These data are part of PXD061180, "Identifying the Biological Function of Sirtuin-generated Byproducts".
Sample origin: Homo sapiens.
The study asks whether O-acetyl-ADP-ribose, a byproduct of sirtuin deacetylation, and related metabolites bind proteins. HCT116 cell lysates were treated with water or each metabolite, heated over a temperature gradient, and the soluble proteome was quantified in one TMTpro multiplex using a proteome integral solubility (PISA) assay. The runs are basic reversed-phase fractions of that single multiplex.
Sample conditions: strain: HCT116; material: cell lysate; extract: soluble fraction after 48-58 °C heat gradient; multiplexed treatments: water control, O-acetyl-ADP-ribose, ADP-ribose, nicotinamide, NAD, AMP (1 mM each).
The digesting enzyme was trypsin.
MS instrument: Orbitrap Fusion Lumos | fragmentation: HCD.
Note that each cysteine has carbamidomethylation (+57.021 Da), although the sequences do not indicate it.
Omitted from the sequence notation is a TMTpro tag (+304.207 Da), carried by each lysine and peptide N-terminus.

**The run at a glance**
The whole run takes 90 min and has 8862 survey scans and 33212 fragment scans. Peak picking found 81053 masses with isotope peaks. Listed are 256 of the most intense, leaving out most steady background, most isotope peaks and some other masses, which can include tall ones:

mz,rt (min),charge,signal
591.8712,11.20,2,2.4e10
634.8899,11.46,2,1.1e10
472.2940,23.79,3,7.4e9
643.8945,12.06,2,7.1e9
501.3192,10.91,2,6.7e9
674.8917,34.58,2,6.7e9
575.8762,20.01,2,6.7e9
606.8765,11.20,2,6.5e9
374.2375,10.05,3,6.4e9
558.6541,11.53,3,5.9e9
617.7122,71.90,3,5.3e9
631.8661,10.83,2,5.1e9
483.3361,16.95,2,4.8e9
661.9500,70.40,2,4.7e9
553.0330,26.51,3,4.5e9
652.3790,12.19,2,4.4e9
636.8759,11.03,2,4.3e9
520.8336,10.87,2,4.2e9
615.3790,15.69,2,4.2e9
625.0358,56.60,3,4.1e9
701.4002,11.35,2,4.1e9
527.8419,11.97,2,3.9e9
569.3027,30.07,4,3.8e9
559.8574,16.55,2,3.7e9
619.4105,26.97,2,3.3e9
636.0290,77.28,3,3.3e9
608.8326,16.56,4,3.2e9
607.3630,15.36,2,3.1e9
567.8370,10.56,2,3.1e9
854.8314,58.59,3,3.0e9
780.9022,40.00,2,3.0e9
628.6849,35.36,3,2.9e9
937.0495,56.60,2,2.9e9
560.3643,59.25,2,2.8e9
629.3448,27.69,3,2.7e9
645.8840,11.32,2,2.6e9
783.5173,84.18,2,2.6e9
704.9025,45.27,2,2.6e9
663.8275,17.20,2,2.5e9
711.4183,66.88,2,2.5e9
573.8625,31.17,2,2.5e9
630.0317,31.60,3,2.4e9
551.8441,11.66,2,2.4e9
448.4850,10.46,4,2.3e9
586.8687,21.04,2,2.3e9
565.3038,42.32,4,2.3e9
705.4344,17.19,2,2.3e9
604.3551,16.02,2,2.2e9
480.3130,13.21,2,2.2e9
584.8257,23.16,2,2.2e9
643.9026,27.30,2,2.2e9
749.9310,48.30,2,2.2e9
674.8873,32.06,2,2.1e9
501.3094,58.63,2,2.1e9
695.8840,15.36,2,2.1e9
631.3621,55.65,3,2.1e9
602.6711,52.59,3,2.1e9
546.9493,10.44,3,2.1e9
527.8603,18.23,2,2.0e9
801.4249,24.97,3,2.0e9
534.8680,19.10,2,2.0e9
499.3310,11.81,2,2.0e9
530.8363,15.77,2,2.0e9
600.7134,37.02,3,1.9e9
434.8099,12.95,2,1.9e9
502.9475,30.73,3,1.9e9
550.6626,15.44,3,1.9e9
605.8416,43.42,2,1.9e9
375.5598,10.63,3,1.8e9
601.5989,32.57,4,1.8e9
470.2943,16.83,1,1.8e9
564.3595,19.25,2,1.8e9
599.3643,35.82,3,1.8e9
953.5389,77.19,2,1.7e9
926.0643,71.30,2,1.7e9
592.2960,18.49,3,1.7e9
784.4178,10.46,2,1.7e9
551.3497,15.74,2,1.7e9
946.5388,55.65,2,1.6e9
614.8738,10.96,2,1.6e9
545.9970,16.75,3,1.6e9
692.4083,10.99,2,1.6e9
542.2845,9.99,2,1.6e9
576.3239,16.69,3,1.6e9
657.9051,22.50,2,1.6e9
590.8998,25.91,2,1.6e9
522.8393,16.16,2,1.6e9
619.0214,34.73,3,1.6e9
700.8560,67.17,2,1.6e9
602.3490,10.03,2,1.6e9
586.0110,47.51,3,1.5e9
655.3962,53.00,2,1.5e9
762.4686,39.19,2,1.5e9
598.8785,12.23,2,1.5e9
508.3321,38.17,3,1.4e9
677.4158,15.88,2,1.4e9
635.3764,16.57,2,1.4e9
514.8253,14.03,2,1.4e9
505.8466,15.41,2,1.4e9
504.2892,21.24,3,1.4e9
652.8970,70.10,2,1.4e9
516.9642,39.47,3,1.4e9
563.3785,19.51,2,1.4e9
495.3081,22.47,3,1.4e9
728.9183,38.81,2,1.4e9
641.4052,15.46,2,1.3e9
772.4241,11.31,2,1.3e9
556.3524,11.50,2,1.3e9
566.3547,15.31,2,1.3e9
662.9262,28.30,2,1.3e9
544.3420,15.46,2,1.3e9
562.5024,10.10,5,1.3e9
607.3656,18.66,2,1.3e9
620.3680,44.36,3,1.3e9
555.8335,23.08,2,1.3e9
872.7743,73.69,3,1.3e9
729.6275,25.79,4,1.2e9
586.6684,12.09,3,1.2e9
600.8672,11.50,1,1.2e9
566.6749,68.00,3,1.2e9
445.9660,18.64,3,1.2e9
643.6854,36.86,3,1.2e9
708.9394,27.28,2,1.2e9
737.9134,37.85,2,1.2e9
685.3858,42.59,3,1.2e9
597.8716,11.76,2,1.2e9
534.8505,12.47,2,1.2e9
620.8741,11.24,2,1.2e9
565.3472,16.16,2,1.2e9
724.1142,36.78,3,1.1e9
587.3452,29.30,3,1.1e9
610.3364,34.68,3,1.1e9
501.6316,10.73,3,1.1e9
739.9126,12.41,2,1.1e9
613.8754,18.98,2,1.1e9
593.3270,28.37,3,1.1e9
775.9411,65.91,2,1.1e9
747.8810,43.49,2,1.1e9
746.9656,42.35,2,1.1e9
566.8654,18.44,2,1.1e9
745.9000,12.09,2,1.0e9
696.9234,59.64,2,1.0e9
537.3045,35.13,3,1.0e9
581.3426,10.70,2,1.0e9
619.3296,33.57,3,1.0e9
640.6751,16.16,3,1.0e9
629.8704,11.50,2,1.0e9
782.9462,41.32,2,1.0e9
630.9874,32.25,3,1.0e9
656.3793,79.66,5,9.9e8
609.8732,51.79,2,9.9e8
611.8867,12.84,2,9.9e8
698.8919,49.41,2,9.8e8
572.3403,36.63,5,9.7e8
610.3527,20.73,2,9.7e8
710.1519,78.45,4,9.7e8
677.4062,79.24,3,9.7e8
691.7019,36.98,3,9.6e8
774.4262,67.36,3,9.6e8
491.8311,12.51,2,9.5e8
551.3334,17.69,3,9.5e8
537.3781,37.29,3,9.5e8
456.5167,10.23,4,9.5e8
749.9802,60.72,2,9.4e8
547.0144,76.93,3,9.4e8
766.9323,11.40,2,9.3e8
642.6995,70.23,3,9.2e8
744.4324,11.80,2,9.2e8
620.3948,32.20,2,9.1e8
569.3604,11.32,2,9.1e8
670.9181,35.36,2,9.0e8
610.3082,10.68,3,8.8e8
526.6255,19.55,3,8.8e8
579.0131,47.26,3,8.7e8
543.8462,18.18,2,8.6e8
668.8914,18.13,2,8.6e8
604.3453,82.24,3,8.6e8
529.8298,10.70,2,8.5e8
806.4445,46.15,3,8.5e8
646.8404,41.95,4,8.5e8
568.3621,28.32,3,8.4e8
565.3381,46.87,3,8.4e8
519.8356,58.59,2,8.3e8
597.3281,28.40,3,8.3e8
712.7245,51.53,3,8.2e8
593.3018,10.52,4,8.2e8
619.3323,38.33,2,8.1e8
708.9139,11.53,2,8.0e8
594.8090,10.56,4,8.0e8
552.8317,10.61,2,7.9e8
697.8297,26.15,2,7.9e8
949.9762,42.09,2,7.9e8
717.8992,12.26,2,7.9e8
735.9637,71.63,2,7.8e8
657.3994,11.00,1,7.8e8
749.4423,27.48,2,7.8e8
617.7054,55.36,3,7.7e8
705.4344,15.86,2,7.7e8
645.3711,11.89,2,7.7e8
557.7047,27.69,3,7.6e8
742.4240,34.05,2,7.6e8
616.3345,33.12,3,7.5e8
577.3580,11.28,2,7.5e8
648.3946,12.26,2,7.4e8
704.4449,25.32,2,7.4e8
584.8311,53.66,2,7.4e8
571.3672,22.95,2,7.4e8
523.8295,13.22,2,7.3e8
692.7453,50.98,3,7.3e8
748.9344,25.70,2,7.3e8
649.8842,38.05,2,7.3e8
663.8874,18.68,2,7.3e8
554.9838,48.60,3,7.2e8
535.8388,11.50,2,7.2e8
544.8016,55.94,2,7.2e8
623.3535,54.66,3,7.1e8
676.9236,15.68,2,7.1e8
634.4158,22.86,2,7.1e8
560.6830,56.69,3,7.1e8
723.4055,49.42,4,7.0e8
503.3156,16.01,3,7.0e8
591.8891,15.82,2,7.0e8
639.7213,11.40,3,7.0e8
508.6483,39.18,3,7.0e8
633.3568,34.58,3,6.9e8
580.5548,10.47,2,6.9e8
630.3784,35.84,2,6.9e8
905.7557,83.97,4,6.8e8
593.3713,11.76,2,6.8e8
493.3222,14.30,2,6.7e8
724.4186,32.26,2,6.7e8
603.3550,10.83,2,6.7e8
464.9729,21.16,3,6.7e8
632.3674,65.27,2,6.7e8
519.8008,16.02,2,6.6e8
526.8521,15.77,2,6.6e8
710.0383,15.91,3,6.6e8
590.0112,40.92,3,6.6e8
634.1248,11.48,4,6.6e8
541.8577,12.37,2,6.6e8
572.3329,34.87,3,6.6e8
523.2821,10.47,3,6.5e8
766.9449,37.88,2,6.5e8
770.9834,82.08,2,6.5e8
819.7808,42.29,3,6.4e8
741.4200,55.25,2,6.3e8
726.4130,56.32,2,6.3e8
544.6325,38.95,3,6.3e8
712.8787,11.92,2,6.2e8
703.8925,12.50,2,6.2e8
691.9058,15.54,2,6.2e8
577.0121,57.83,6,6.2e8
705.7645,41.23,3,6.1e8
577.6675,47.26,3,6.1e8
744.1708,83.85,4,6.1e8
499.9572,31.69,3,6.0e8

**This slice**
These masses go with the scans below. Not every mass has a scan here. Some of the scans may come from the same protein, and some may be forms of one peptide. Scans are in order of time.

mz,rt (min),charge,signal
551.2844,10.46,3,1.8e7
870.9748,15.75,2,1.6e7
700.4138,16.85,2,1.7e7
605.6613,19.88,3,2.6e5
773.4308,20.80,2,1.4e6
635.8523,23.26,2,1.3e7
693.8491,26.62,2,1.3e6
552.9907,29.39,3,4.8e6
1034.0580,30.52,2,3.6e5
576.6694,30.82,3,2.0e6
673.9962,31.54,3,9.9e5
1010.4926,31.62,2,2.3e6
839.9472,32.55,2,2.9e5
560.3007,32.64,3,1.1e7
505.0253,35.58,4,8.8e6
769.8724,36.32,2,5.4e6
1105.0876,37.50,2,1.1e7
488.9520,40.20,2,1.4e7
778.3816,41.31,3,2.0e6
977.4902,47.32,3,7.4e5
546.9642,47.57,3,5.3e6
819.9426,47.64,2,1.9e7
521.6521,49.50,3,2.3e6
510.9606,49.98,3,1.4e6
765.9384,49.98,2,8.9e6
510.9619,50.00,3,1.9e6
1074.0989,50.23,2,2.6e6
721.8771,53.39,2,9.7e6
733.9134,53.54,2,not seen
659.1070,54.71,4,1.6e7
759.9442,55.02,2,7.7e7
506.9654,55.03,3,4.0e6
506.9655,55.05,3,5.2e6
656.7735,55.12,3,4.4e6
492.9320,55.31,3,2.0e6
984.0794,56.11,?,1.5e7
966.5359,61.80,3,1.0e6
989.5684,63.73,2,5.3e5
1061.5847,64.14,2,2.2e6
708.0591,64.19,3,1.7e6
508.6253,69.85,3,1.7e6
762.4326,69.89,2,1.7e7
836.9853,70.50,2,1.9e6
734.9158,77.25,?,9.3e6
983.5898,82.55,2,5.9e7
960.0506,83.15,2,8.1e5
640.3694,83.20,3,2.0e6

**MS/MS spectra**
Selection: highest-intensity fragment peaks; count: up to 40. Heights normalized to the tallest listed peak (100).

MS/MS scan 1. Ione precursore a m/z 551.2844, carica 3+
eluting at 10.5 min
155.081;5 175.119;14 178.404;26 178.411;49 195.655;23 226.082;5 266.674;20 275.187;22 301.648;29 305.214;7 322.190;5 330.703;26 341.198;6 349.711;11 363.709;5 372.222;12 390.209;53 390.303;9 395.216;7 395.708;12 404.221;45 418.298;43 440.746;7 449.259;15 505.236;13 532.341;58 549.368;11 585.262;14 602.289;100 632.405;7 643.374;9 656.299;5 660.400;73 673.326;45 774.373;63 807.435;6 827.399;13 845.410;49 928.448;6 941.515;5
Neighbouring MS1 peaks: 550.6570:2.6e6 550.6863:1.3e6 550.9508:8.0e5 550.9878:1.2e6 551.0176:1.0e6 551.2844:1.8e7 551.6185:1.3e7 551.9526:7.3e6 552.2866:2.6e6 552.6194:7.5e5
Ion assignments: 175.119 y1 | 390.209 y3 | 505.236 y4 | 602.289 y5 | 301.648 y5(2+) | 673.326 y6 | 774.373 y7 | 845.410 y8 | 418.298 b1 | 532.341 b2 | 660.400 b3 | 807.435 b4 | 585.262 y5-NH3 | 656.299 y6-NH3 | 827.399 y8-H2O | 928.448 y9-CH4SO | 643.374 b3-NH3 | 390.303 a1 | 632.405 a3 | 305.214 whole tag
Sequence: INQM(+15.99)ATAPDSQR
Confidence in the match: very strong, 99%

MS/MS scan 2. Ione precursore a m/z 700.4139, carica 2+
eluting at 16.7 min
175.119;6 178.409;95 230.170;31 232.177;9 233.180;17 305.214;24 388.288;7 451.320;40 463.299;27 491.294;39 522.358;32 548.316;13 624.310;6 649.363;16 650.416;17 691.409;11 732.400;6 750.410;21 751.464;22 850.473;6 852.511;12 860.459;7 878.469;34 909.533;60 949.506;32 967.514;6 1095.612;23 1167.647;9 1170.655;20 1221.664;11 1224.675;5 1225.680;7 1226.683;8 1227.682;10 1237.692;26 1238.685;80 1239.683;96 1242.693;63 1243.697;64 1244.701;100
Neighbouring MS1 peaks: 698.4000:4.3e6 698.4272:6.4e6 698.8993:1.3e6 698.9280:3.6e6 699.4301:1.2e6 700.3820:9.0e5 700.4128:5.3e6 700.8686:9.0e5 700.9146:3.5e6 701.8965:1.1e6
Ion assignments: 451.320 y1 | 522.358 y2 | 650.416 y3 | 751.464 y4 | 852.511 y5 | 909.533 y6 | 491.294 b1 | 548.316 b2 | 649.363 b3 | 750.410 b4 | 878.469 b5 | 949.506 b6 | 732.400 b4-H2O | 860.459 b5-H2O | 463.299 a1 | 850.473 a5 | 691.409 precursor-H2O(2+) | 305.214 whole tag
Sequence: WGTTQAK
Confidence in the match: very strong, 99%

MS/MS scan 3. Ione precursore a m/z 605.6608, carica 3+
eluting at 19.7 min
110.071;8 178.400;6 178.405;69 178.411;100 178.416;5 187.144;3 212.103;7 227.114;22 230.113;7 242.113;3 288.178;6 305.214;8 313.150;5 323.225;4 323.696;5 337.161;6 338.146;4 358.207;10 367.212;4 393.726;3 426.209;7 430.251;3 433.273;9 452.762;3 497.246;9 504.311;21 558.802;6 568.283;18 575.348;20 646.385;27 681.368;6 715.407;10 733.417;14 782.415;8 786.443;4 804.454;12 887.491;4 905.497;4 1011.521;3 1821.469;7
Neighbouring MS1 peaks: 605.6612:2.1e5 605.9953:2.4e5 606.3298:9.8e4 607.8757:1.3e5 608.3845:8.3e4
Ion assignments: 227.114 y2 | 426.209 y4 | 497.246 y5 | 568.283 y6 | 681.368 y7 | 782.415 y8 | 1011.521 y10 | 433.273 b1 | 504.311 b2 | 575.348 b3 | 646.385 b4 | 733.417 b5 | 804.454 b6 | 905.497 b7 | 337.161 y3-H2O | 338.146 y3-NH3 | 715.407 b5-H2O | 786.443 b6-H2O | 887.491 b7-H2O | 212.103 int(TQ-H2O) | 230.113 int(TQ) | 110.071 immonium H | 305.214 whole tag
Sequence: QAAASATQTIAAAQHA
Confidence in the match: very strong, 99%

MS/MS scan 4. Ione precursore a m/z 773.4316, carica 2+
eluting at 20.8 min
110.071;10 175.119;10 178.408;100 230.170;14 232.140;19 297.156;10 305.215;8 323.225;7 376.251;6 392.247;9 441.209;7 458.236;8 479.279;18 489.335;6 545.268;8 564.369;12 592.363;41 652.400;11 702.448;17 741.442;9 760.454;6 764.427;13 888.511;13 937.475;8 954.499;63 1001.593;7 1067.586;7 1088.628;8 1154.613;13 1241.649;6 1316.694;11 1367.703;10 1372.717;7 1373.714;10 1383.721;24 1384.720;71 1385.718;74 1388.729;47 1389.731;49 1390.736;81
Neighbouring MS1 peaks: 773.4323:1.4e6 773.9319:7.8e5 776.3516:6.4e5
Ion assignments: 175.119 y1 | 232.140 y2 | 458.236 y4 | 545.268 y5 | 954.499 y9 | 1067.586 y10 | 1154.613 y11 | 392.247 b1 | 479.279 b2 | 592.363 b3 | 760.454 b5 | 888.511 b6 | 1001.593 b7 | 1088.628 b8 | 441.209 y4-NH3 | 937.475 y9-NH3 | 564.369 a3 | 764.427 precursor-H2O(2+) | 297.156 int(PAQ) | 305.215 whole tag
Sequence: SSIPAQISPEGR
Confidence in the match: very strong, 99%

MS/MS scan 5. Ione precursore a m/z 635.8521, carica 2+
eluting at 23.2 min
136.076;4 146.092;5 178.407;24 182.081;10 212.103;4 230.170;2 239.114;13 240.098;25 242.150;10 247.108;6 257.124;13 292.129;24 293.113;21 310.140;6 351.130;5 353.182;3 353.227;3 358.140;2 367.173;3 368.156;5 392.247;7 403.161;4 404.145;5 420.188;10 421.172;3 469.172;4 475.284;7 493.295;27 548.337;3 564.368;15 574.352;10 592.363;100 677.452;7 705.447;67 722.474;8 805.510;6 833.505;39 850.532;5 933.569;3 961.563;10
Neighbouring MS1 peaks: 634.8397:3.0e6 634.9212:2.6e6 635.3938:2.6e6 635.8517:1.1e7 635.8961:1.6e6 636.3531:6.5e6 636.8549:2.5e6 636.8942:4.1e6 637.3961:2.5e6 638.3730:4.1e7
Ion assignments: 182.081 y1 | 310.140 y2 | 392.247 b1 | 493.295 b2 | 592.363 b3 | 705.447 b4 | 833.505 b5 | 961.563 b6 | 292.129 y2-H2O | 293.113 y2-NH3 | 420.188 y3-H2O | 421.172 y3-NH3 | 475.284 b2-H2O | 574.352 b3-H2O | 564.368 a3 | 677.452 a4 | 805.510 a5 | 933.569 a6 | 242.150 int(LQ) | 257.124 int(QQ) | 136.076 immonium Y
Sequence: STVLQQQY
Confidence in the match: very strong, 99%

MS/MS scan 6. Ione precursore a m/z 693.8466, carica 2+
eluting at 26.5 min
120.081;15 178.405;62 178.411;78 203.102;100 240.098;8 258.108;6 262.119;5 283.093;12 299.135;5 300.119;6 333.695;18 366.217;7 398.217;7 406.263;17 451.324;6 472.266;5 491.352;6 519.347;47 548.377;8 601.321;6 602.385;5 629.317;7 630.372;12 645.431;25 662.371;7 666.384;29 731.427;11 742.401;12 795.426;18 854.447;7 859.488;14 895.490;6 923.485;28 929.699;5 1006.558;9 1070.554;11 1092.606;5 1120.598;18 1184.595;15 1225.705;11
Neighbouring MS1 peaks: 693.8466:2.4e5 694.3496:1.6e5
Ion assignments: 203.102 y2 | 406.263 b1 | 519.347 b2 | 666.384 b3 | 795.426 b4 | 923.485 b5 | 1070.554 b6 | 1184.595 b7 | 299.135 y3-H2O | 300.119 y3-NH3 | 602.385 b3-CH4SO | 731.427 b4-CH4SO | 859.488 b5-CH4SO | 1006.558 b6-CH4SO | 1120.598 b7-CH4SO | 491.352 a2 | 895.490 a5 | 240.098 int(EQ-H2O) | 258.108 int(EQ) | 262.119 int(FN) | 120.081 immonium F
Sequence: TIM(+15.99)EQFNPS
Confidence in the match: very strong, 99%

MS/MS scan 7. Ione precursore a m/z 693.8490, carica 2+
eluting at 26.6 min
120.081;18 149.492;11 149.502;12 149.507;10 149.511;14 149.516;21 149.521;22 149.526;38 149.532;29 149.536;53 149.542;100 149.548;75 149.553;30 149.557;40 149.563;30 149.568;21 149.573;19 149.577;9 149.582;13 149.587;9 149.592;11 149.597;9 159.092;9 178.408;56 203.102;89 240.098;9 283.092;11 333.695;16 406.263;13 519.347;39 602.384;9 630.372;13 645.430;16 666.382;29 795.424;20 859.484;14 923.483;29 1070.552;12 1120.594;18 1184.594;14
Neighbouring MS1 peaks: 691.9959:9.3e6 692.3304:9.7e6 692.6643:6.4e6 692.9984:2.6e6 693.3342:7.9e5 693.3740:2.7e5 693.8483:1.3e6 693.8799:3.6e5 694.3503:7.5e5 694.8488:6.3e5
The same precursor as scan 6 and at about the same time. Shared peaks include scan 6's b1, b2, b3, b4, b5, b6, b7 and y2.
Ion assignments: 203.102 y2 | 406.263 b1 | 519.347 b2 | 666.382 b3 | 795.424 b4 | 923.483 b5 | 1070.552 b6 | 1184.594 b7 | 602.384 b3-CH4SO | 859.484 b5-CH4SO | 1120.594 b7-CH4SO | 120.081 immonium F
Sequence: TIM(+15.99)EQFNPS
Confidence in the match: very strong, 99%

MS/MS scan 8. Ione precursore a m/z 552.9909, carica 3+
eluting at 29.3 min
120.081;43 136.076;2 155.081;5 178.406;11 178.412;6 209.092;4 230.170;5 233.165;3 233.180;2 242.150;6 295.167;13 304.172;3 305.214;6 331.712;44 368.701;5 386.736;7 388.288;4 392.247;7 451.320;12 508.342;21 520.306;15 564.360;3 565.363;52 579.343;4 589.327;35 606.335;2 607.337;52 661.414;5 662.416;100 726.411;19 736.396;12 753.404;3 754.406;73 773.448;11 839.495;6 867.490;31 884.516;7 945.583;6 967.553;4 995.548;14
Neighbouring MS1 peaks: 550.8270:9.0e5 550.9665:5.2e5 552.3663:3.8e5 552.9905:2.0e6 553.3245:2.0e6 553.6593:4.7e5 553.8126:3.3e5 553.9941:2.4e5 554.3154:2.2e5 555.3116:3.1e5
Ion assignments: 451.320 y1 | 508.342 y2 | 565.363 y3 | 662.416 y4 | 331.712 y4(2+) | 392.247 b1 | 520.306 b2 | 607.337 b3 | 754.406 b4 | 867.490 b5 | 995.548 b6 | 773.448 y5-NH3 | 589.327 b3-H2O | 736.396 b4-H2O | 579.343 a3 | 726.411 a4 | 839.495 a5 | 967.553 a6 | 155.081 int(PG) | 242.150 int(LQ) | 120.081 immonium F | 305.214 whole tag
Sequence: SQSFLQPGGK
Confidence in the match: very strong, 99%

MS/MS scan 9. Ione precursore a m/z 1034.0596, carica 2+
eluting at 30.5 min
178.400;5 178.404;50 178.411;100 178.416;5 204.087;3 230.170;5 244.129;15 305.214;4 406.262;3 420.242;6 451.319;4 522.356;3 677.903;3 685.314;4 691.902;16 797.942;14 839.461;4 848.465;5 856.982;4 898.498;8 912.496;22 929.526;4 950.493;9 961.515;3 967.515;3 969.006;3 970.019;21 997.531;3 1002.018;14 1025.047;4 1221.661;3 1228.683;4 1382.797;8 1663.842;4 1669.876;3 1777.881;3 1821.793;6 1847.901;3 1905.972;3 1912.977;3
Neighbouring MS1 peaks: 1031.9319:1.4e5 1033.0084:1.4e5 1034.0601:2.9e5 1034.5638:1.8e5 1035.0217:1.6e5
Ion assignments: 244.129 y2 | 685.314 y6 | 420.242 b1 | 950.493 b6 | 1382.797 b7 | 691.902 b7(2+) | 797.942 b9(2+) | 848.465 b10(2+) | 912.496 b11(2+) | 839.461 b10-H2O(2+) | 1025.047 precursor-H2O(2+) | 305.214 whole tag
Sequence: DLCSGLKPDTQPQ
Confidence in the match: very strong, 98%

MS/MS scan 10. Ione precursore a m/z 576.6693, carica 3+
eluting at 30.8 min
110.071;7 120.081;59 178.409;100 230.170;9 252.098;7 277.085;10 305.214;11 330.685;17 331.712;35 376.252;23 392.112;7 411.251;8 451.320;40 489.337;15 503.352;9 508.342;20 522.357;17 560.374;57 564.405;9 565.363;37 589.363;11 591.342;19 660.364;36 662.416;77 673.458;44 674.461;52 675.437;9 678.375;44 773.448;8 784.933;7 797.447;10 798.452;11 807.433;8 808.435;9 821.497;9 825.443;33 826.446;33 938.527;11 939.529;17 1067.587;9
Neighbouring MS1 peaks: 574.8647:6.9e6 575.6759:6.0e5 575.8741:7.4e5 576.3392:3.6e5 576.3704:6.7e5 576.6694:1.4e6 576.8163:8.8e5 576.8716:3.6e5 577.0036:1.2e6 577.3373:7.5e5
Relative to scan 8, this peptide measures about 71.04 Da heavier. Recurring here: that scan's y1, y2, y3, y4 and y4(2+). Moved by the same mass: that scan's b2 to 591.342 (b3 here), b3 to 678.375 (b4 here), b4 to 825.443 (b5 here), b5 to 938.527 (b6 here).
Ion assignments: 451.320 y1 | 508.342 y2 | 565.363 y3 | 662.416 y4 | 331.712 y4(2+) | 376.252 b1 | 591.342 b3 | 678.375 b4 | 825.443 b5 | 938.527 b6 | 773.448 y5-NH3 | 660.364 b4-H2O | 807.433 b5-H2O | 797.447 a5 | 120.081 immonium F | 305.214 whole tag | 798.452 a5 iso1 | 826.446 b5 iso1
Sequence: ASQSFLQPGGK
Confidence in the match: very strong, 99%

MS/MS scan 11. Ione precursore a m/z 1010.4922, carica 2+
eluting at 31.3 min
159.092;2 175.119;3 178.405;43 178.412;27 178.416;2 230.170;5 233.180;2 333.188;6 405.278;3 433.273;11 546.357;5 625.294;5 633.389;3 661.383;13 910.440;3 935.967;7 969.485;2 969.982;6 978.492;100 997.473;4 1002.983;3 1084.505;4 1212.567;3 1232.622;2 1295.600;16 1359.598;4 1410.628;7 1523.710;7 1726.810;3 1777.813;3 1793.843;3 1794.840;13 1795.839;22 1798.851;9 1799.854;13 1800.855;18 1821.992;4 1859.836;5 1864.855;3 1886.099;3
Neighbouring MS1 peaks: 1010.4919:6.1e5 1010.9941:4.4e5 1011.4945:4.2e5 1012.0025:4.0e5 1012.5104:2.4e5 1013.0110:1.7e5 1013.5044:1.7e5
Ion assignments: 175.119 y1 | 333.188 y3 | 625.294 y5 | 910.440 y7 | 997.473 y8 | 1084.505 y9 | 1212.567 y10 | 1359.598 y11 | 433.273 b1 | 546.357 b2 | 661.383 b3 | 1295.600 y11-CH4SO | 1410.628 y12-CH4SO | 1523.710 y13-CH4SO | 1232.622 b8-CH4SO | 405.278 a1 | 633.389 a3 | 978.492 precursor-CH4SO(2+) | 159.092 immonium W
Sequence: QLDM(+15.99)QSSWVYETGR
Confidence in the match: very strong, 99%

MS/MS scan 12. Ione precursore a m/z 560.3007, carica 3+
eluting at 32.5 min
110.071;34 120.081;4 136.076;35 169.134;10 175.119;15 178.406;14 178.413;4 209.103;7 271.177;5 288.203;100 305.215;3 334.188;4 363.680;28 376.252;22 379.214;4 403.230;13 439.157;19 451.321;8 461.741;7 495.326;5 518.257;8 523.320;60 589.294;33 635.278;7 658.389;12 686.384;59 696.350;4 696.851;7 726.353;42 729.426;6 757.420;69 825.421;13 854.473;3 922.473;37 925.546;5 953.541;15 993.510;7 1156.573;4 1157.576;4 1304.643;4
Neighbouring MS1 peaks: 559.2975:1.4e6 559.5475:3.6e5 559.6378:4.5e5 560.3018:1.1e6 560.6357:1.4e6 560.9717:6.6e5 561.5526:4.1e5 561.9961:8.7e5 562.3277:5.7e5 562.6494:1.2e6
Ion assignments: 175.119 y1 | 288.203 y2 | 403.230 y3 | 518.257 y4 | 589.294 y5 | 726.353 y6 | 363.680 y6(2+) | 825.421 y7 | 922.473 y8 | 461.741 y8(2+) | 993.510 y9 | 1156.573 y10 | 376.252 b1 | 523.320 b2 | 686.384 b3 | 757.420 b4 | 854.473 b5 | 953.541 b6 | 696.350 b10(2+) | 271.177 y2-NH3 | 495.326 a2 | 658.389 a3 | 729.426 a4 | 925.546 a6 | 209.103 int(HA) | 334.188 int(PVH) | 439.157 int(HADD) | 635.278 int(PVHADD) | 110.071 immonium H | 120.081 immonium F | 136.076 immonium Y | 305.215 whole tag | 1157.576 y10 iso1
Sequence: AFYAPVHADDLR
Confidence in the match: very strong, 99%

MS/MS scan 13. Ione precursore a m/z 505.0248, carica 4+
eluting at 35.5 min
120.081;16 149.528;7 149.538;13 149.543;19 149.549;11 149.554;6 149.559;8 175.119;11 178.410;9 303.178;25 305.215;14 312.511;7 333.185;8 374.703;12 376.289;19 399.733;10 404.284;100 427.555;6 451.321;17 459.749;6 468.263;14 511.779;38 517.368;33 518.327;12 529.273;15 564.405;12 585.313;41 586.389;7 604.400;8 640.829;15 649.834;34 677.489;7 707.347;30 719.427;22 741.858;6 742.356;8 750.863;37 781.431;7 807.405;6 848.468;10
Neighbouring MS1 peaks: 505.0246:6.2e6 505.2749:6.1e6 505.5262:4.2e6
Ion assignments: 175.119 y1 | 303.178 y2 | 529.273 y4 | 399.733 y6(2+) | 468.263 y7(2+) | 312.511 y7(3+) | 511.779 y8(2+) | 585.313 y9(2+) | 649.834 y10(2+) | 707.347 y11(2+) | 750.863 y12(2+) | 807.405 y13(2+) | 404.284 b1 | 517.368 b2 | 604.400 b3 | 719.427 b4 | 848.468 b5 | 781.431 y6-NH3 | 459.749 y7-NH3(2+) | 640.829 y10-H2O(2+) | 741.858 y12-H2O(2+) | 742.356 y12-NH3(2+) | 586.389 b3-H2O | 376.289 a1 | 120.081 immonium F | 305.215 whole tag
Sequence: VLSDEFSHLRPEQR
Confidence in the match: very strong, 99%

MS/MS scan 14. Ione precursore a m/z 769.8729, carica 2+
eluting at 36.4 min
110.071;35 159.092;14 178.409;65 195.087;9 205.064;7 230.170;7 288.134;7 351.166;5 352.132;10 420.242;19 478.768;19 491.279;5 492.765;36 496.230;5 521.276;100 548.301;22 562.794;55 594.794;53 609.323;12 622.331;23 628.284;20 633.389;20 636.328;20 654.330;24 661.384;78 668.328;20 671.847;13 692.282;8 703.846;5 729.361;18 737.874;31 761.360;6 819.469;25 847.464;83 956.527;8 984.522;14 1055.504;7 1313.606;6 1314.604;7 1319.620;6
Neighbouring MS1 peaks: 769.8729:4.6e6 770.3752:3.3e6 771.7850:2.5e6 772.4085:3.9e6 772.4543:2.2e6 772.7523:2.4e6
Ion assignments: 351.166 y3 | 692.282 y6 | 496.230 y8(2+) | 420.242 b1 | 491.279 b2 | 548.301 b3 | 661.384 b4 | 847.464 b5 | 984.522 b6 | 492.765 b6(2+) | 521.276 b7(2+) | 594.794 b8(2+) | 668.328 b9(2+) | 703.846 b10(2+) | 628.284 y6-CH4SO | 1055.504 y10-CH4SO | 633.389 a4 | 819.469 a5 | 956.527 a6 | 737.874 precursor-CH4SO(2+) | 761.360 precursor-NH3(2+) | 195.087 int(HG) | 205.064 int(GM(+15.99)) | 352.132 int(GM(+15.99)F) | 110.071 immonium H | 159.092 immonium W
Sequence: DAGLWHGM(+15.99)FAN
Confidence in the match: very strong, 99%

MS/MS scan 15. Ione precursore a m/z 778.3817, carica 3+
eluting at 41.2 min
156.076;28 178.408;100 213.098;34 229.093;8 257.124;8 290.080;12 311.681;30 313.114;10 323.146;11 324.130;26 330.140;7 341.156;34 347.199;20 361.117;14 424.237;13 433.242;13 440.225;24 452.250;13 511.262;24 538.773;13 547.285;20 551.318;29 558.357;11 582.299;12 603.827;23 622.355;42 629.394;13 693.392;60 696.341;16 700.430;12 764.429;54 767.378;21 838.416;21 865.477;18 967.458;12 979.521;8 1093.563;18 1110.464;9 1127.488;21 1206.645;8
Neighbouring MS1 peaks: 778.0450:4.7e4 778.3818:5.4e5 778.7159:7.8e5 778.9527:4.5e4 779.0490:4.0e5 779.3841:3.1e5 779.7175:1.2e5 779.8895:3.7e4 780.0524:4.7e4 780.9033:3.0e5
Ion assignments: 156.076 y1 | 213.098 y2 | 341.156 y3 | 440.225 y4 | 511.262 y5 | 582.299 y6 | 696.341 y7 | 767.378 y8 | 838.416 y9 | 967.458 y10 | 1127.488 y11 | 452.250 b1 | 551.318 b2 | 622.355 b3 | 693.392 b4 | 764.429 b5 | 865.477 b6 | 979.521 b7 | 1093.563 b8 | 1206.645 b9 | 323.146 y3-H2O | 324.130 y3-NH3 | 1110.464 y11-NH3 | 558.357 b3-CH4SO | 629.394 b4-CH4SO | 700.430 b5-CH4SO | 229.093 int(NN) | 257.124 int(AAN) | 290.080 int(CE) | 330.140 int(TNN) | 361.117 int(CEA)
Sequence: M(+15.99)VAAATNNLCEAANAAVQGH
Confidence in the match: very strong, 99%

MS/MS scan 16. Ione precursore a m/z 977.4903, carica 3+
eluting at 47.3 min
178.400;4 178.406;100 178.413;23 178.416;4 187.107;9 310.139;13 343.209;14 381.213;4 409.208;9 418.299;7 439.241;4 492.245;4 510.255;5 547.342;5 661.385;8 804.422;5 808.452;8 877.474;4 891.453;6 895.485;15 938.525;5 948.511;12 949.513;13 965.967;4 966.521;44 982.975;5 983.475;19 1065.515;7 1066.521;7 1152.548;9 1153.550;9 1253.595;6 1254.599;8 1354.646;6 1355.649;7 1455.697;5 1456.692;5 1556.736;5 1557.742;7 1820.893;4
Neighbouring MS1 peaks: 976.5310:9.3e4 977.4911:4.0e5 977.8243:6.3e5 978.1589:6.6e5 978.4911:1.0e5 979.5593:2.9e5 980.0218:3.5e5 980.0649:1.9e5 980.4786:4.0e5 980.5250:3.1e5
Ion assignments: 187.107 y2 | 343.209 y3 | 804.422 y8 | 891.453 y9 | 1065.515 y11 | 1152.548 y12 | 1253.595 y13 | 1354.646 y14 | 1455.697 y15 | 1556.736 y16 | 982.975 y20(2+) | 418.299 b1 | 547.342 b2 | 661.385 b3 | 808.452 b4 | 895.485 b5 | 966.521 b6 | 877.474 b5-H2O | 948.511 b6-H2O | 938.525 a6 | 310.139 int(PPD) | 409.208 int(PPDV) | 510.255 int(PPDVT) | 949.513 b6-H2O iso1 | 1066.521 y11 iso1 | 1153.550 y12 iso1 | 1254.599 y13 iso1 | 1355.649 y14 iso1 | 1456.692 y15 iso1 | 1557.742 y16 iso1
Sequence: IENFSAPPDVTTTTSSSSSSSSIRPA
Confidence in the match: very strong, 99%

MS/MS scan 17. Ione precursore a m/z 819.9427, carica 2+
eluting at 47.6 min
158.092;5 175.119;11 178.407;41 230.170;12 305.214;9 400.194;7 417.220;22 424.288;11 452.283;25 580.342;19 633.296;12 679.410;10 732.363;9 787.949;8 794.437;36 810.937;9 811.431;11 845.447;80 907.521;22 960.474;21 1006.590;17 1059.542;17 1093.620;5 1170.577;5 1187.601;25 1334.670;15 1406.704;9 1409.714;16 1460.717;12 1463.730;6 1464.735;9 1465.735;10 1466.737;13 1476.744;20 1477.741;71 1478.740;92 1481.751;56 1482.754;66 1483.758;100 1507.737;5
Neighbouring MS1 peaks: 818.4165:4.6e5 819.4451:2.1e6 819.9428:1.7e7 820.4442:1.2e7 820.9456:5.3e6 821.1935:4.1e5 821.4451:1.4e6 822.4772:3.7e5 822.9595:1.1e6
Ion assignments: 175.119 y1 | 417.220 y4 | 633.296 y6 | 732.363 y7 | 845.447 y8 | 960.474 y9 | 1059.542 y10 | 1187.601 y11 | 452.283 b1 | 580.342 b2 | 679.410 b3 | 794.437 b4 | 907.521 b5 | 1006.590 b6 | 1093.620 b7 | 158.092 y1-NH3 | 400.194 y4-NH3 | 1170.577 y11-NH3 | 424.288 a1 | 810.937 precursor-H2O(2+) | 811.431 precursor-NH3(2+) | 305.214 whole tag
Sequence: FQVDLVSENAGR
Confidence in the match: very strong, 99%

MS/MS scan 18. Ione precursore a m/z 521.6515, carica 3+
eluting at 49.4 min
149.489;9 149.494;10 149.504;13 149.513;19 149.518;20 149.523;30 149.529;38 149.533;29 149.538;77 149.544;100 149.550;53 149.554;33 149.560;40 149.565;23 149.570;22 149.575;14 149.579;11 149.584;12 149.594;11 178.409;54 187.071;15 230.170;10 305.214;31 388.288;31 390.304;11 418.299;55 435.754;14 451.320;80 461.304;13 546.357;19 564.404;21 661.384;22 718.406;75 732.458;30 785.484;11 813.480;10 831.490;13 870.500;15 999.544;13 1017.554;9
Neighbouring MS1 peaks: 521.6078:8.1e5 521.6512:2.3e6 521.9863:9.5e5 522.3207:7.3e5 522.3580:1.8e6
Ion assignments: 451.320 y1 | 564.404 y2 | 732.458 y4 | 418.299 b1 | 546.357 b2 | 661.384 b3 | 718.406 b4 | 831.490 b5 | 999.544 b7 | 813.480 b5-H2O | 870.500 b6-H2O | 390.304 a1 | 305.214 whole tag
Sequence: IQDGLGE(-18.01)LK
Confidence in the match: very weak, 30%

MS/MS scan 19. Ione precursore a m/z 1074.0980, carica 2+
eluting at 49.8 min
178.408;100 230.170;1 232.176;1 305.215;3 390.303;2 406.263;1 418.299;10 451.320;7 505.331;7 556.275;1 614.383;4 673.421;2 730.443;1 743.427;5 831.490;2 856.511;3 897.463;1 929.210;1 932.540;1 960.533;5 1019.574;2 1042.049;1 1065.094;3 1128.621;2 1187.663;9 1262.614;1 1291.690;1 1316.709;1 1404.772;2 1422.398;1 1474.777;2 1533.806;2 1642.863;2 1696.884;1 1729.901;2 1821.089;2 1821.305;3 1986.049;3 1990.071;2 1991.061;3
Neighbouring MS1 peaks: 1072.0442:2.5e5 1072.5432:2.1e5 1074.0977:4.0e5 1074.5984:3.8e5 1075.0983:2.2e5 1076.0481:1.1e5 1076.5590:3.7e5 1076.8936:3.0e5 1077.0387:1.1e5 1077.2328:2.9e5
Ion assignments: 451.320 y1 | 614.383 y2 | 743.427 y3 | 856.511 y4 | 1019.574 y5 | 1187.663 y7 | 1316.709 y8 | 1474.777 y10 | 1642.863 y12 | 1729.901 y13 | 418.299 b1 | 505.331 b2 | 673.421 b4 | 730.443 b5 | 831.490 b6 | 960.533 b7 | 1128.621 b9 | 1291.690 b10 | 1404.772 b11 | 1533.806 b12 | 1696.884 b13 | 390.303 a1 | 932.540 a7 | 1065.094 precursor-H2O(2+) | 305.215 whole tag
Sequence: ISPAGTEPAYIEYK
Confidence in the match: very strong, 99%

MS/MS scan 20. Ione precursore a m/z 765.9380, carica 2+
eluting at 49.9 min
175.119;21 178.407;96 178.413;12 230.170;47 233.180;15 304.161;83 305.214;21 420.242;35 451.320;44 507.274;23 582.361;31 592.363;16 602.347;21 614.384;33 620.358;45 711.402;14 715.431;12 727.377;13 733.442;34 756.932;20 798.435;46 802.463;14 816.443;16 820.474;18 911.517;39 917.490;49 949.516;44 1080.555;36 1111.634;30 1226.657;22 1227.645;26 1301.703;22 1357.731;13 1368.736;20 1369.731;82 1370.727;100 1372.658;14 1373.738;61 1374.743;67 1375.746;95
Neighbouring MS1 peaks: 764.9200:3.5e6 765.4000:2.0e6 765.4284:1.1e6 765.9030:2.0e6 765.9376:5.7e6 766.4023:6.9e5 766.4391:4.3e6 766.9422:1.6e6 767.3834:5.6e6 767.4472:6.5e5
Ion assignments: 451.320 y1 | 582.361 y2 | 711.402 y3 | 798.435 y4 | 911.517 y5 | 1111.634 y7 | 420.242 b1 | 507.274 b2 | 620.358 b3 | 733.442 b4 | 820.474 b5 | 949.516 b6 | 1080.555 b7 | 602.347 b3-H2O | 715.431 b4-H2O | 802.463 b5-H2O | 592.363 a3 | 756.932 precursor-H2O(2+) | 305.214 whole tag
Sequence: DSILSEMK
Confidence in the match: very strong, 99%

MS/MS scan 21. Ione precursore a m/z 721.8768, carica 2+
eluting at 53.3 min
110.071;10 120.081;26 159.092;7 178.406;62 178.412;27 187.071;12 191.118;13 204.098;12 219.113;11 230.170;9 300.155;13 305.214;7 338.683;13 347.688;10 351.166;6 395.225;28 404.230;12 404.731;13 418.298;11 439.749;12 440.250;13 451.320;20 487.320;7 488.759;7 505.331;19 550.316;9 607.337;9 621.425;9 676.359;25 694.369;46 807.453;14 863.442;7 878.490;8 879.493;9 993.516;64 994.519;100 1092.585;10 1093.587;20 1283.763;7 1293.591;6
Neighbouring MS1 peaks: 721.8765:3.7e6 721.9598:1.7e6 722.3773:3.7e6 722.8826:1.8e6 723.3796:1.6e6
Ion assignments: 204.098 y2 | 351.166 y3 | 550.316 b3 | 607.337 b4 | 694.369 b5 | 807.453 b6 | 878.490 b7 | 993.516 b8 | 1092.585 b9 | 187.071 y2-NH3 | 676.359 b5-H2O | 300.155 int(LAD) | 120.081 immonium F | 305.214 whole tag | 879.493 b7 iso1
Sequence: GTSGSLADVFAN
Confidence in the match: very strong, 99%

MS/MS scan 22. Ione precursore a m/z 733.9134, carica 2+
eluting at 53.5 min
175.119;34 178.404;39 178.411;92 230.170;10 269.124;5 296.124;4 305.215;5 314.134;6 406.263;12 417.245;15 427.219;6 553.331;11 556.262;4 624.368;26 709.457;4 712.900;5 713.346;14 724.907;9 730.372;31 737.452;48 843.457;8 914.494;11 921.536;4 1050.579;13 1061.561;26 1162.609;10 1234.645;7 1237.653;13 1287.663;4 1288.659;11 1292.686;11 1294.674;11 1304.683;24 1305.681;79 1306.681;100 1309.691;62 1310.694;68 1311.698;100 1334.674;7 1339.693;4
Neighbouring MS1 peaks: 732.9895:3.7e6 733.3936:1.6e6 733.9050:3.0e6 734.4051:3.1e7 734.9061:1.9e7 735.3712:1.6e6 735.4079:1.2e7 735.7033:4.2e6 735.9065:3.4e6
Ion assignments: 175.119 y1 | 417.245 y3 | 730.372 y6 | 843.457 y7 | 914.494 y8 | 1061.561 y9 | 406.263 b1 | 553.331 b2 | 624.368 b3 | 737.452 b4 | 921.536 b6 | 1050.579 b7 | 713.346 y6-NH3 | 709.457 a4 | 724.907 precursor-H2O(2+) | 296.124 int(PSE-H2O) | 314.134 int(PSE) | 427.219 int(LPSE) | 556.262 int(PSELE) | 305.215 whole tag
Sequence: TFALPSELER
Confidence in the match: very strong, 99%

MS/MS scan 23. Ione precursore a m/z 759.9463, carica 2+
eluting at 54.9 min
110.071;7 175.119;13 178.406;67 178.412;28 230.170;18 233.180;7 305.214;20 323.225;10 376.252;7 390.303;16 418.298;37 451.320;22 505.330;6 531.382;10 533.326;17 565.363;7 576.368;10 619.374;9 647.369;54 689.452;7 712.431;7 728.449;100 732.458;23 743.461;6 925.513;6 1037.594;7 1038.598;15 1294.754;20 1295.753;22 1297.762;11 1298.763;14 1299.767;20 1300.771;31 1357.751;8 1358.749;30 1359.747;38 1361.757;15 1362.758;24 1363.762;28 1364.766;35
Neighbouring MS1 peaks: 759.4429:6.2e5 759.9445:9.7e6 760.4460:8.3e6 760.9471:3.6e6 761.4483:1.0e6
Ion assignments: 451.320 y1 | 565.363 y2 | 712.431 y3 | 418.298 b1 | 531.382 b2 | 1037.594 y6-CH4SO | 743.461 b4-CH4SO | 390.303 a1 | 305.214 whole tag
Sequence: ILM(+15.99)EFNK
Confidence in the match: strong, 90%

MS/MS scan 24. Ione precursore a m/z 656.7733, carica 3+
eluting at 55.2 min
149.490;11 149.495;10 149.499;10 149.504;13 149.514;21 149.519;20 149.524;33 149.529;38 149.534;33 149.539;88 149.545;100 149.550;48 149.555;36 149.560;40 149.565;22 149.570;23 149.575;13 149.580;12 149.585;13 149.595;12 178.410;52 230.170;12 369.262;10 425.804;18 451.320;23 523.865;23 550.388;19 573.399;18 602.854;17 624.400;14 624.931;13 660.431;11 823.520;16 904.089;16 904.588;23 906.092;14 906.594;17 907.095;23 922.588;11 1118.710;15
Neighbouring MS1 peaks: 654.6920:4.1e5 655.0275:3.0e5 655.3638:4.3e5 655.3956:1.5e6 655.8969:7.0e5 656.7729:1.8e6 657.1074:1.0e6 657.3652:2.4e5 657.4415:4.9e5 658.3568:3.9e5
Ion assignments: 451.320 y1 | 550.388 y2 | 823.520 y5 | 922.588 y6 | 1118.710 y8 | 369.262 b1(2+) | 425.804 b2(2+) | 523.865 b4(2+) | 573.399 b5(2+) | 660.431 b7(2+)
Sequence: KLPVVSSVVK
Confidence in the match: very strong, 99%

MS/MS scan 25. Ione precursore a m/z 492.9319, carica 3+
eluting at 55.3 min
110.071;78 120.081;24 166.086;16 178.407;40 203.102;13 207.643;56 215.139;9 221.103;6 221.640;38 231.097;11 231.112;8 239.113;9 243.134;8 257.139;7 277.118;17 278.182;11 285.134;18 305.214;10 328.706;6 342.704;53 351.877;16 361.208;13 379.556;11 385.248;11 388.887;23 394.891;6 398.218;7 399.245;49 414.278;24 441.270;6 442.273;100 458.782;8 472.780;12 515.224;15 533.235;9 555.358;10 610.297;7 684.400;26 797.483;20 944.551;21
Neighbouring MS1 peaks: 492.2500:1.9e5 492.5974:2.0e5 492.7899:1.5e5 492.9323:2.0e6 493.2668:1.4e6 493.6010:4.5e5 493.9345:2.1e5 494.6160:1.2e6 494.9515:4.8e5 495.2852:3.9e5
Ion assignments: 166.086 y1 | 533.235 y4 | 442.273 b1 | 221.640 b1(2+) | 555.358 b2 | 278.182 b2(2+) | 684.400 b3 | 342.704 b3(2+) | 797.483 b4 | 399.245 b4(2+) | 944.551 b5 | 472.780 b5(2+) | 277.118 y2-H2O | 515.224 y4-H2O | 414.278 a1 | 203.102 int(TE-CO) | 215.139 int(LE-CO) | 221.103 int(HT-H2O) | 231.097 int(TE) | 239.113 int(HT) | 243.134 int(LE) | 257.139 int(FH-CO) | 285.134 int(FH) | 398.218 int(IFH) | 110.071 immonium H | 120.081 immonium F | 305.214 whole tag
Sequence: HLEIFHTEF
Confidence in the match: very strong, 98%

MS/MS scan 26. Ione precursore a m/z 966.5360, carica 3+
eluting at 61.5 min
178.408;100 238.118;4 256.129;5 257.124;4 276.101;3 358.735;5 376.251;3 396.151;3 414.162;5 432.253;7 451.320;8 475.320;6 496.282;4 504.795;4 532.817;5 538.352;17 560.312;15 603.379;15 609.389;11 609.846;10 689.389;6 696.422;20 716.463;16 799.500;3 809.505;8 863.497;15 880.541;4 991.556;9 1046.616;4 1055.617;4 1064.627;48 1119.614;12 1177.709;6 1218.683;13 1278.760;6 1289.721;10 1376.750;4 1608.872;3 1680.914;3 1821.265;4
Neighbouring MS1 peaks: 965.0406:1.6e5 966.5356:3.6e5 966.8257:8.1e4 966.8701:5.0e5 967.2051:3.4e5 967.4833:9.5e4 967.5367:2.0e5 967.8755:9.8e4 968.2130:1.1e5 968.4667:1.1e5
Ion assignments: 451.320 y1 | 538.352 y2 | 609.389 y3 | 696.422 y4 | 809.505 y5 | 880.541 y6 | 1064.627 y8 | 532.817 y8(2+) | 1177.709 y9 | 1278.760 y10 | 1608.872 y14 | 376.251 b1 | 475.320 b2 | 603.379 b3 | 716.463 b4 | 863.497 b5 | 991.556 b6 | 1119.614 b7 | 1218.683 b8 | 1289.721 b9 | 1376.750 b10 | 1046.616 y8-H2O | 799.500 b5-CH4SO | 1055.617 b7-CH4SO | 238.118 int(PSA-H2O) | 256.129 int(PSA) | 257.124 int(QQ) | 276.101 int(M(+15.99)Q)
Sequence: AVQLM(+15.99)QQVASN(+0.98)GATLPSALSASK
Confidence in the match: strong, 95%

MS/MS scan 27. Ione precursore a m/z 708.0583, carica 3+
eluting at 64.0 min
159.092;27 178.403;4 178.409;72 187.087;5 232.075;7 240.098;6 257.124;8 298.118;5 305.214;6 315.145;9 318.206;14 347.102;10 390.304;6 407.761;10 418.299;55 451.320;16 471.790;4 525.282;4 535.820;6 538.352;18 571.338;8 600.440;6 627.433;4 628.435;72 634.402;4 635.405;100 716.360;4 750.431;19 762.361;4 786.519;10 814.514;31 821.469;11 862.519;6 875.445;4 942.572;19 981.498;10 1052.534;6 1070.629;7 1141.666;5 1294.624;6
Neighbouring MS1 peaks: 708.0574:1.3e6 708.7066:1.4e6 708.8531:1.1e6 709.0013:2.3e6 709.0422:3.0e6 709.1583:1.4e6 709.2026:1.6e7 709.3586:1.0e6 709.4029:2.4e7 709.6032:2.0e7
Ion assignments: 451.320 y1 | 538.352 y2 | 635.405 y3 | 318.206 y3(2+) | 750.431 y4 | 821.469 y5 | 981.498 y6 | 1052.534 y7 | 418.299 b1 | 628.435 b3 | 814.514 b4 | 942.572 b5 | 1070.629 b6 | 1141.666 b7 | 390.304 a1 | 600.440 a3 | 786.519 a4 | 232.075 int(AC) | 257.124 int(QQ) | 315.145 int(WQ) | 347.102 int(CAD) | 525.282 int(PLWQ) | 159.092 immonium W | 305.214 whole tag
Sequence: LPLWQQACADPSK
Confidence in the match: very strong, 99%

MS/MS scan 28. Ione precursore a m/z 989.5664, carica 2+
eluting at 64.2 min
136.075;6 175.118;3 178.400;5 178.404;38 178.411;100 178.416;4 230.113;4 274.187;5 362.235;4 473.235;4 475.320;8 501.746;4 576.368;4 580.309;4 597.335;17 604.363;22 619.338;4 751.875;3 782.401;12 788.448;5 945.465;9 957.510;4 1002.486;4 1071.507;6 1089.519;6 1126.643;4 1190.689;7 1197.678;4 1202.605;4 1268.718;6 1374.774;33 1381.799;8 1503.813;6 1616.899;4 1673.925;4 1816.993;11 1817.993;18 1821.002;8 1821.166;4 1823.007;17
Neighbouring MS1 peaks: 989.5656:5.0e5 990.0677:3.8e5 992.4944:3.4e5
Ion assignments: 175.118 y1 | 274.187 y2 | 597.335 y5 | 1190.689 y12 | 1374.774 y14 | 1503.813 y15 | 1616.899 y16 | 362.235 b1 | 475.320 b2 | 604.363 b3 | 788.448 b5 | 1126.643 b9 | 1197.678 b10 | 1268.718 b11 | 1381.799 b12 | 580.309 y5-NH3 | 576.368 a3
Sequence: GLEPSPAAVAALPPEVR
Confidence in the match: very strong, 99%

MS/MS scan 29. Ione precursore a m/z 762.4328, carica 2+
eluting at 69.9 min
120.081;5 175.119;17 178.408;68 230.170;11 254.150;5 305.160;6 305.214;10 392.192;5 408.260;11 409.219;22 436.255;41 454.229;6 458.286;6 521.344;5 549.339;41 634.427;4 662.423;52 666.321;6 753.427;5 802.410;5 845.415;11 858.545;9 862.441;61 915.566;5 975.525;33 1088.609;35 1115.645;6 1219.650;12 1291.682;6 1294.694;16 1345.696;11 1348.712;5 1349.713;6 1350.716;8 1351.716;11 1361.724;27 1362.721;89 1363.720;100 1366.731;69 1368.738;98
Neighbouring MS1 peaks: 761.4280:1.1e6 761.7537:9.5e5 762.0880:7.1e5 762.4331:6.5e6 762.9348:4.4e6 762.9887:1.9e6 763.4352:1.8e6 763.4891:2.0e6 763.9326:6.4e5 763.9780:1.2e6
Ion assignments: 175.119 y1 | 409.219 y3 | 666.321 y6 | 862.441 y8 | 975.525 y9 | 1088.609 y10 | 436.255 b1 | 549.339 b2 | 662.423 b3 | 858.545 b5 | 915.566 b6 | 1115.645 b8 | 305.160 y2-NH3 | 392.192 y3-NH3 | 845.415 y8-NH3 | 408.260 a1 | 521.344 a2 | 634.427 a3 | 753.427 precursor-H2O(2+) | 254.150 int(PVG) | 454.229 int(PVGAE) | 120.081 immonium F | 305.214 whole tag
Sequence: MILPVGAESFR
Confidence in the match: very strong, 99%

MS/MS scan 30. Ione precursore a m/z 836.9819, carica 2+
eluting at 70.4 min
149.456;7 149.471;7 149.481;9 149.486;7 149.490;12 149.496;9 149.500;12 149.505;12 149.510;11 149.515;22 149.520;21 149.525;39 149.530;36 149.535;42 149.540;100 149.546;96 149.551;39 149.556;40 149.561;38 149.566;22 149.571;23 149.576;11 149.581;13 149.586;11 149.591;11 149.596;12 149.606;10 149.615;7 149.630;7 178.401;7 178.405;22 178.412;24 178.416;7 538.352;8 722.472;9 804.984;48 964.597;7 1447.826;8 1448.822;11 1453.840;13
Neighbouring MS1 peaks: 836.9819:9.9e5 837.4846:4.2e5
Ion assignments: 538.352 y2 | 722.472 y4 | 964.597 y6 | 804.984 precursor-CH4SO(2+)
Sequence: M(+15.99)AWLEALSK
Confidence in the match: very weak, 25%

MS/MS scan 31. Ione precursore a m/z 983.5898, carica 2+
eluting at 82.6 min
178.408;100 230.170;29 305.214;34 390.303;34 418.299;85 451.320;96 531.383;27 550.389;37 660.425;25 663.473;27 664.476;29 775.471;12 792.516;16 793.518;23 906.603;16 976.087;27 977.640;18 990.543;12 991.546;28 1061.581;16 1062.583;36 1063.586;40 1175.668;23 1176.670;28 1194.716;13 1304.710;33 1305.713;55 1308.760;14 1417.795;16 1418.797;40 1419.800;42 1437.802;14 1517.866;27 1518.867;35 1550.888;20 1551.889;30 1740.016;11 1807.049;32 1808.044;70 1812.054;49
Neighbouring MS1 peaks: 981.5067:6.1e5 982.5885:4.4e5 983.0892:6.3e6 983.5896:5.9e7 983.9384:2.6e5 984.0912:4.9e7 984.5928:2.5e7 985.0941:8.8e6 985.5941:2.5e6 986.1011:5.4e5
Ion assignments: 451.320 y1 | 550.389 y2 | 663.473 y3 | 792.516 y4 | 418.299 b1 | 531.383 b2 | 660.425 b3 | 990.543 b6 | 1061.581 b7 | 1417.795 y10-H2O | 390.303 a1 | 305.214 whole tag
Sequence: ILENSEALELVK
Confidence in the match: very strong, 99%

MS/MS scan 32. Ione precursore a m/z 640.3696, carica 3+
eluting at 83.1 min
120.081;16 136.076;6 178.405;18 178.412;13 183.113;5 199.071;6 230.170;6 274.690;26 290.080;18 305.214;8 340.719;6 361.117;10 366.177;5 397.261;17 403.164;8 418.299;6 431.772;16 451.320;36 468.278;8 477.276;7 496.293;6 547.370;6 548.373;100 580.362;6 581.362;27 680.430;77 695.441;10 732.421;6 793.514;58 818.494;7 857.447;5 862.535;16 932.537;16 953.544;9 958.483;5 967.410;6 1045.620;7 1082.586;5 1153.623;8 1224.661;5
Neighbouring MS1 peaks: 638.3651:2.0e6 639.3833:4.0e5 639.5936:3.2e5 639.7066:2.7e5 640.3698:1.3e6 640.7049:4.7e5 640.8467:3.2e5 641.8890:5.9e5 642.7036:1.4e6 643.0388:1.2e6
Ion assignments: 451.320 y1 | 548.373 y2 | 274.690 y2(2+) | 695.441 y3 | 468.278 b1 | 581.362 b2 | 680.430 b3 | 793.514 b4 | 953.544 b5 | 1082.586 b6 | 1153.623 b7 | 1224.661 b8 | 290.080 int(CE) | 361.117 int(CEA) | 403.164 int(LCE) | 120.081 immonium F | 136.076 immonium Y | 305.214 whole tag
Sequence: YLVLCEAAFPK
Confidence in the match: very strong, 99%

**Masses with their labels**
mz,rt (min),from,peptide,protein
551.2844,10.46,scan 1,INQM(+15.99)ATAPDSQR,SMC3
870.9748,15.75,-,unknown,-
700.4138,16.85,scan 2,WGTTQAK,DIP2B
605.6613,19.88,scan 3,QAAASATQTIAAAQHA,TLN1
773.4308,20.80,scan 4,SSIPAQISPEGR,TLN1
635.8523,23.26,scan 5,STVLQQQY,TLN1
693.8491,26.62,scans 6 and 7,TIM(+15.99)EQFNPS,BAIAP2
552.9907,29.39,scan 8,SQSFLQPGGK,TLN1
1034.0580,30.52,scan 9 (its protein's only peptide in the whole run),DLCSGLKPDTQPQ,POP4 (rests on one peptide)
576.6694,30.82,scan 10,ASQSFLQPGGK,TLN1
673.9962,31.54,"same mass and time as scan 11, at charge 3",QLDM(+15.99)QSSWVYETGR,ZC3H14
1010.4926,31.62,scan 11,QLDM(+15.99)QSSWVYETGR,ZC3H14
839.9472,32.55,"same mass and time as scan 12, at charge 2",AFYAPVHADDLR,SLC12A2
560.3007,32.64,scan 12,AFYAPVHADDLR,SLC12A2
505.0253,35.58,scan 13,VLSDEFSHLRPEQR,SMC3
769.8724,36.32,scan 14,DAGLWHGM(+15.99)FAN,DIP2B
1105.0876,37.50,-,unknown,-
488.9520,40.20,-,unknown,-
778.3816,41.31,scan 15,M(+15.99)VAAATNNLCEAANAAVQGH,TLN1
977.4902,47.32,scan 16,IENFSAPPDVTTTTSSSSSSSSIRPA,DIP2B
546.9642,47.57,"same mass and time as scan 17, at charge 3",FQVDLVSENAGR,SLC12A2
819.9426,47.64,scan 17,FQVDLVSENAGR,SLC12A2
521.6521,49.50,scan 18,IQDGLGE(-18.01)LK (only a guess),"CUL1, if the peptide is right"
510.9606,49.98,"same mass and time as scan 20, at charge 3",DSILSEMK,SMC3
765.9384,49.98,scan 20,DSILSEMK,SMC3
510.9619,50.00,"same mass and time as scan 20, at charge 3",DSILSEMK,SMC3
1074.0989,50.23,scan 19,ISPAGTEPAYIEYK,DIP2B
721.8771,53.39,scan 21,GTSGSLADVFAN,DIP2B
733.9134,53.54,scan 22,TFALPSELER,CUL1
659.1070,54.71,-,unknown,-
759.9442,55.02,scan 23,ILM(+15.99)EFNK,SMC3
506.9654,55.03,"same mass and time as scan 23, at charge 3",ILM(+15.99)EFNK,SMC3
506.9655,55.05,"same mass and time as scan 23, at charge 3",ILM(+15.99)EFNK,SMC3
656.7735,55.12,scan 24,KLPVVSSVVK,ZC3H14
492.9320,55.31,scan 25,HLEIFHTEF,CUL1
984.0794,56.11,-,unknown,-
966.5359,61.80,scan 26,AVQLM(+15.99)QQVASN(+0.98)GATLPSALSASK,BAIAP2
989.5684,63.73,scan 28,GLEPSPAAVAALPPEVR,DIP2B
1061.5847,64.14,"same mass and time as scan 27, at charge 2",LPLWQQACADPSK,BAIAP2
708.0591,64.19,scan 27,LPLWQQACADPSK,BAIAP2
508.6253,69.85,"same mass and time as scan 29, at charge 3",MILPVGAESFR,ENO2
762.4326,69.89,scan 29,MILPVGAESFR,ENO2
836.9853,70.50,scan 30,M(+15.99)AWLEALSK (only a guess),"SLC12A2, if the peptide is right"
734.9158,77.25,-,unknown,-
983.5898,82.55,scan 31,ILENSEALELVK,ENO2
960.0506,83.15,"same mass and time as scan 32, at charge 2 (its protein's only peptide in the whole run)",YLVLCEAAFPK,SEC22B (rests on one peptide)
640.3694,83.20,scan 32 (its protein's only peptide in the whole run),YLVLCEAAFPK,SEC22B (rests on one peptide)

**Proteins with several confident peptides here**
- Scans 1, 13, 20 and 23: 4 peptides of Structural maintenance of chromosomes protein 3 (SMC3, Q9UQE7). These scans cover residues 48-61, 144-155, 572-578 and 733-740 of its 1217 residues.
- Scans 2, 14, 16, 19, 21 and 28: 6 peptides of Disco-interacting protein 2 homolog B (DIP2B, Q9P265). These scans cover residues 5-21, 199-210, 213-238, 346-352, 506-519 and 564-574 of its 1576 residues.
- Scans 3, 4, 5, 8, 10 and 15: 6 peptides of Talin-1 (TLN1, Q9Y490). These scans cover residues 429-436, 923-938, 989-999, 1582-1593 and 2399-2418 of its 2541 residues.
- Scans 6, 7, 26 and 27: 3 peptides of BAR/IMD domain-containing adapter protein 2 (BAIAP2, Q9UQB8). These scans cover residues 19-27, 223-235 and 240-262 of its 552 residues.
- Scans 11 and 24: 2 peptides of Zinc finger CCCH domain-containing protein 14 (ZC3H14, Q6PJT7). These scans cover residues 246-259 and 295-304 of its 736 residues.
- Scans 12 and 17: 2 peptides of Solute carrier family 12 member 2 (SLC12A2, P55011). These scans cover residues 81-92 and 853-864 of its 1212 residues. Scan 30 may belong here too.
- Scans 22 and 25: 2 peptides of Cullin-1 (CUL1, Q13616). These scans cover residues 299-307 and 552-561 of its 776 residues. Scan 18 may belong here too.
- Scans 29 and 31: 2 peptides of Gamma-enolase (ENO2, P09104). These scans cover residues 169-179 and 217-228 of its 434 residues.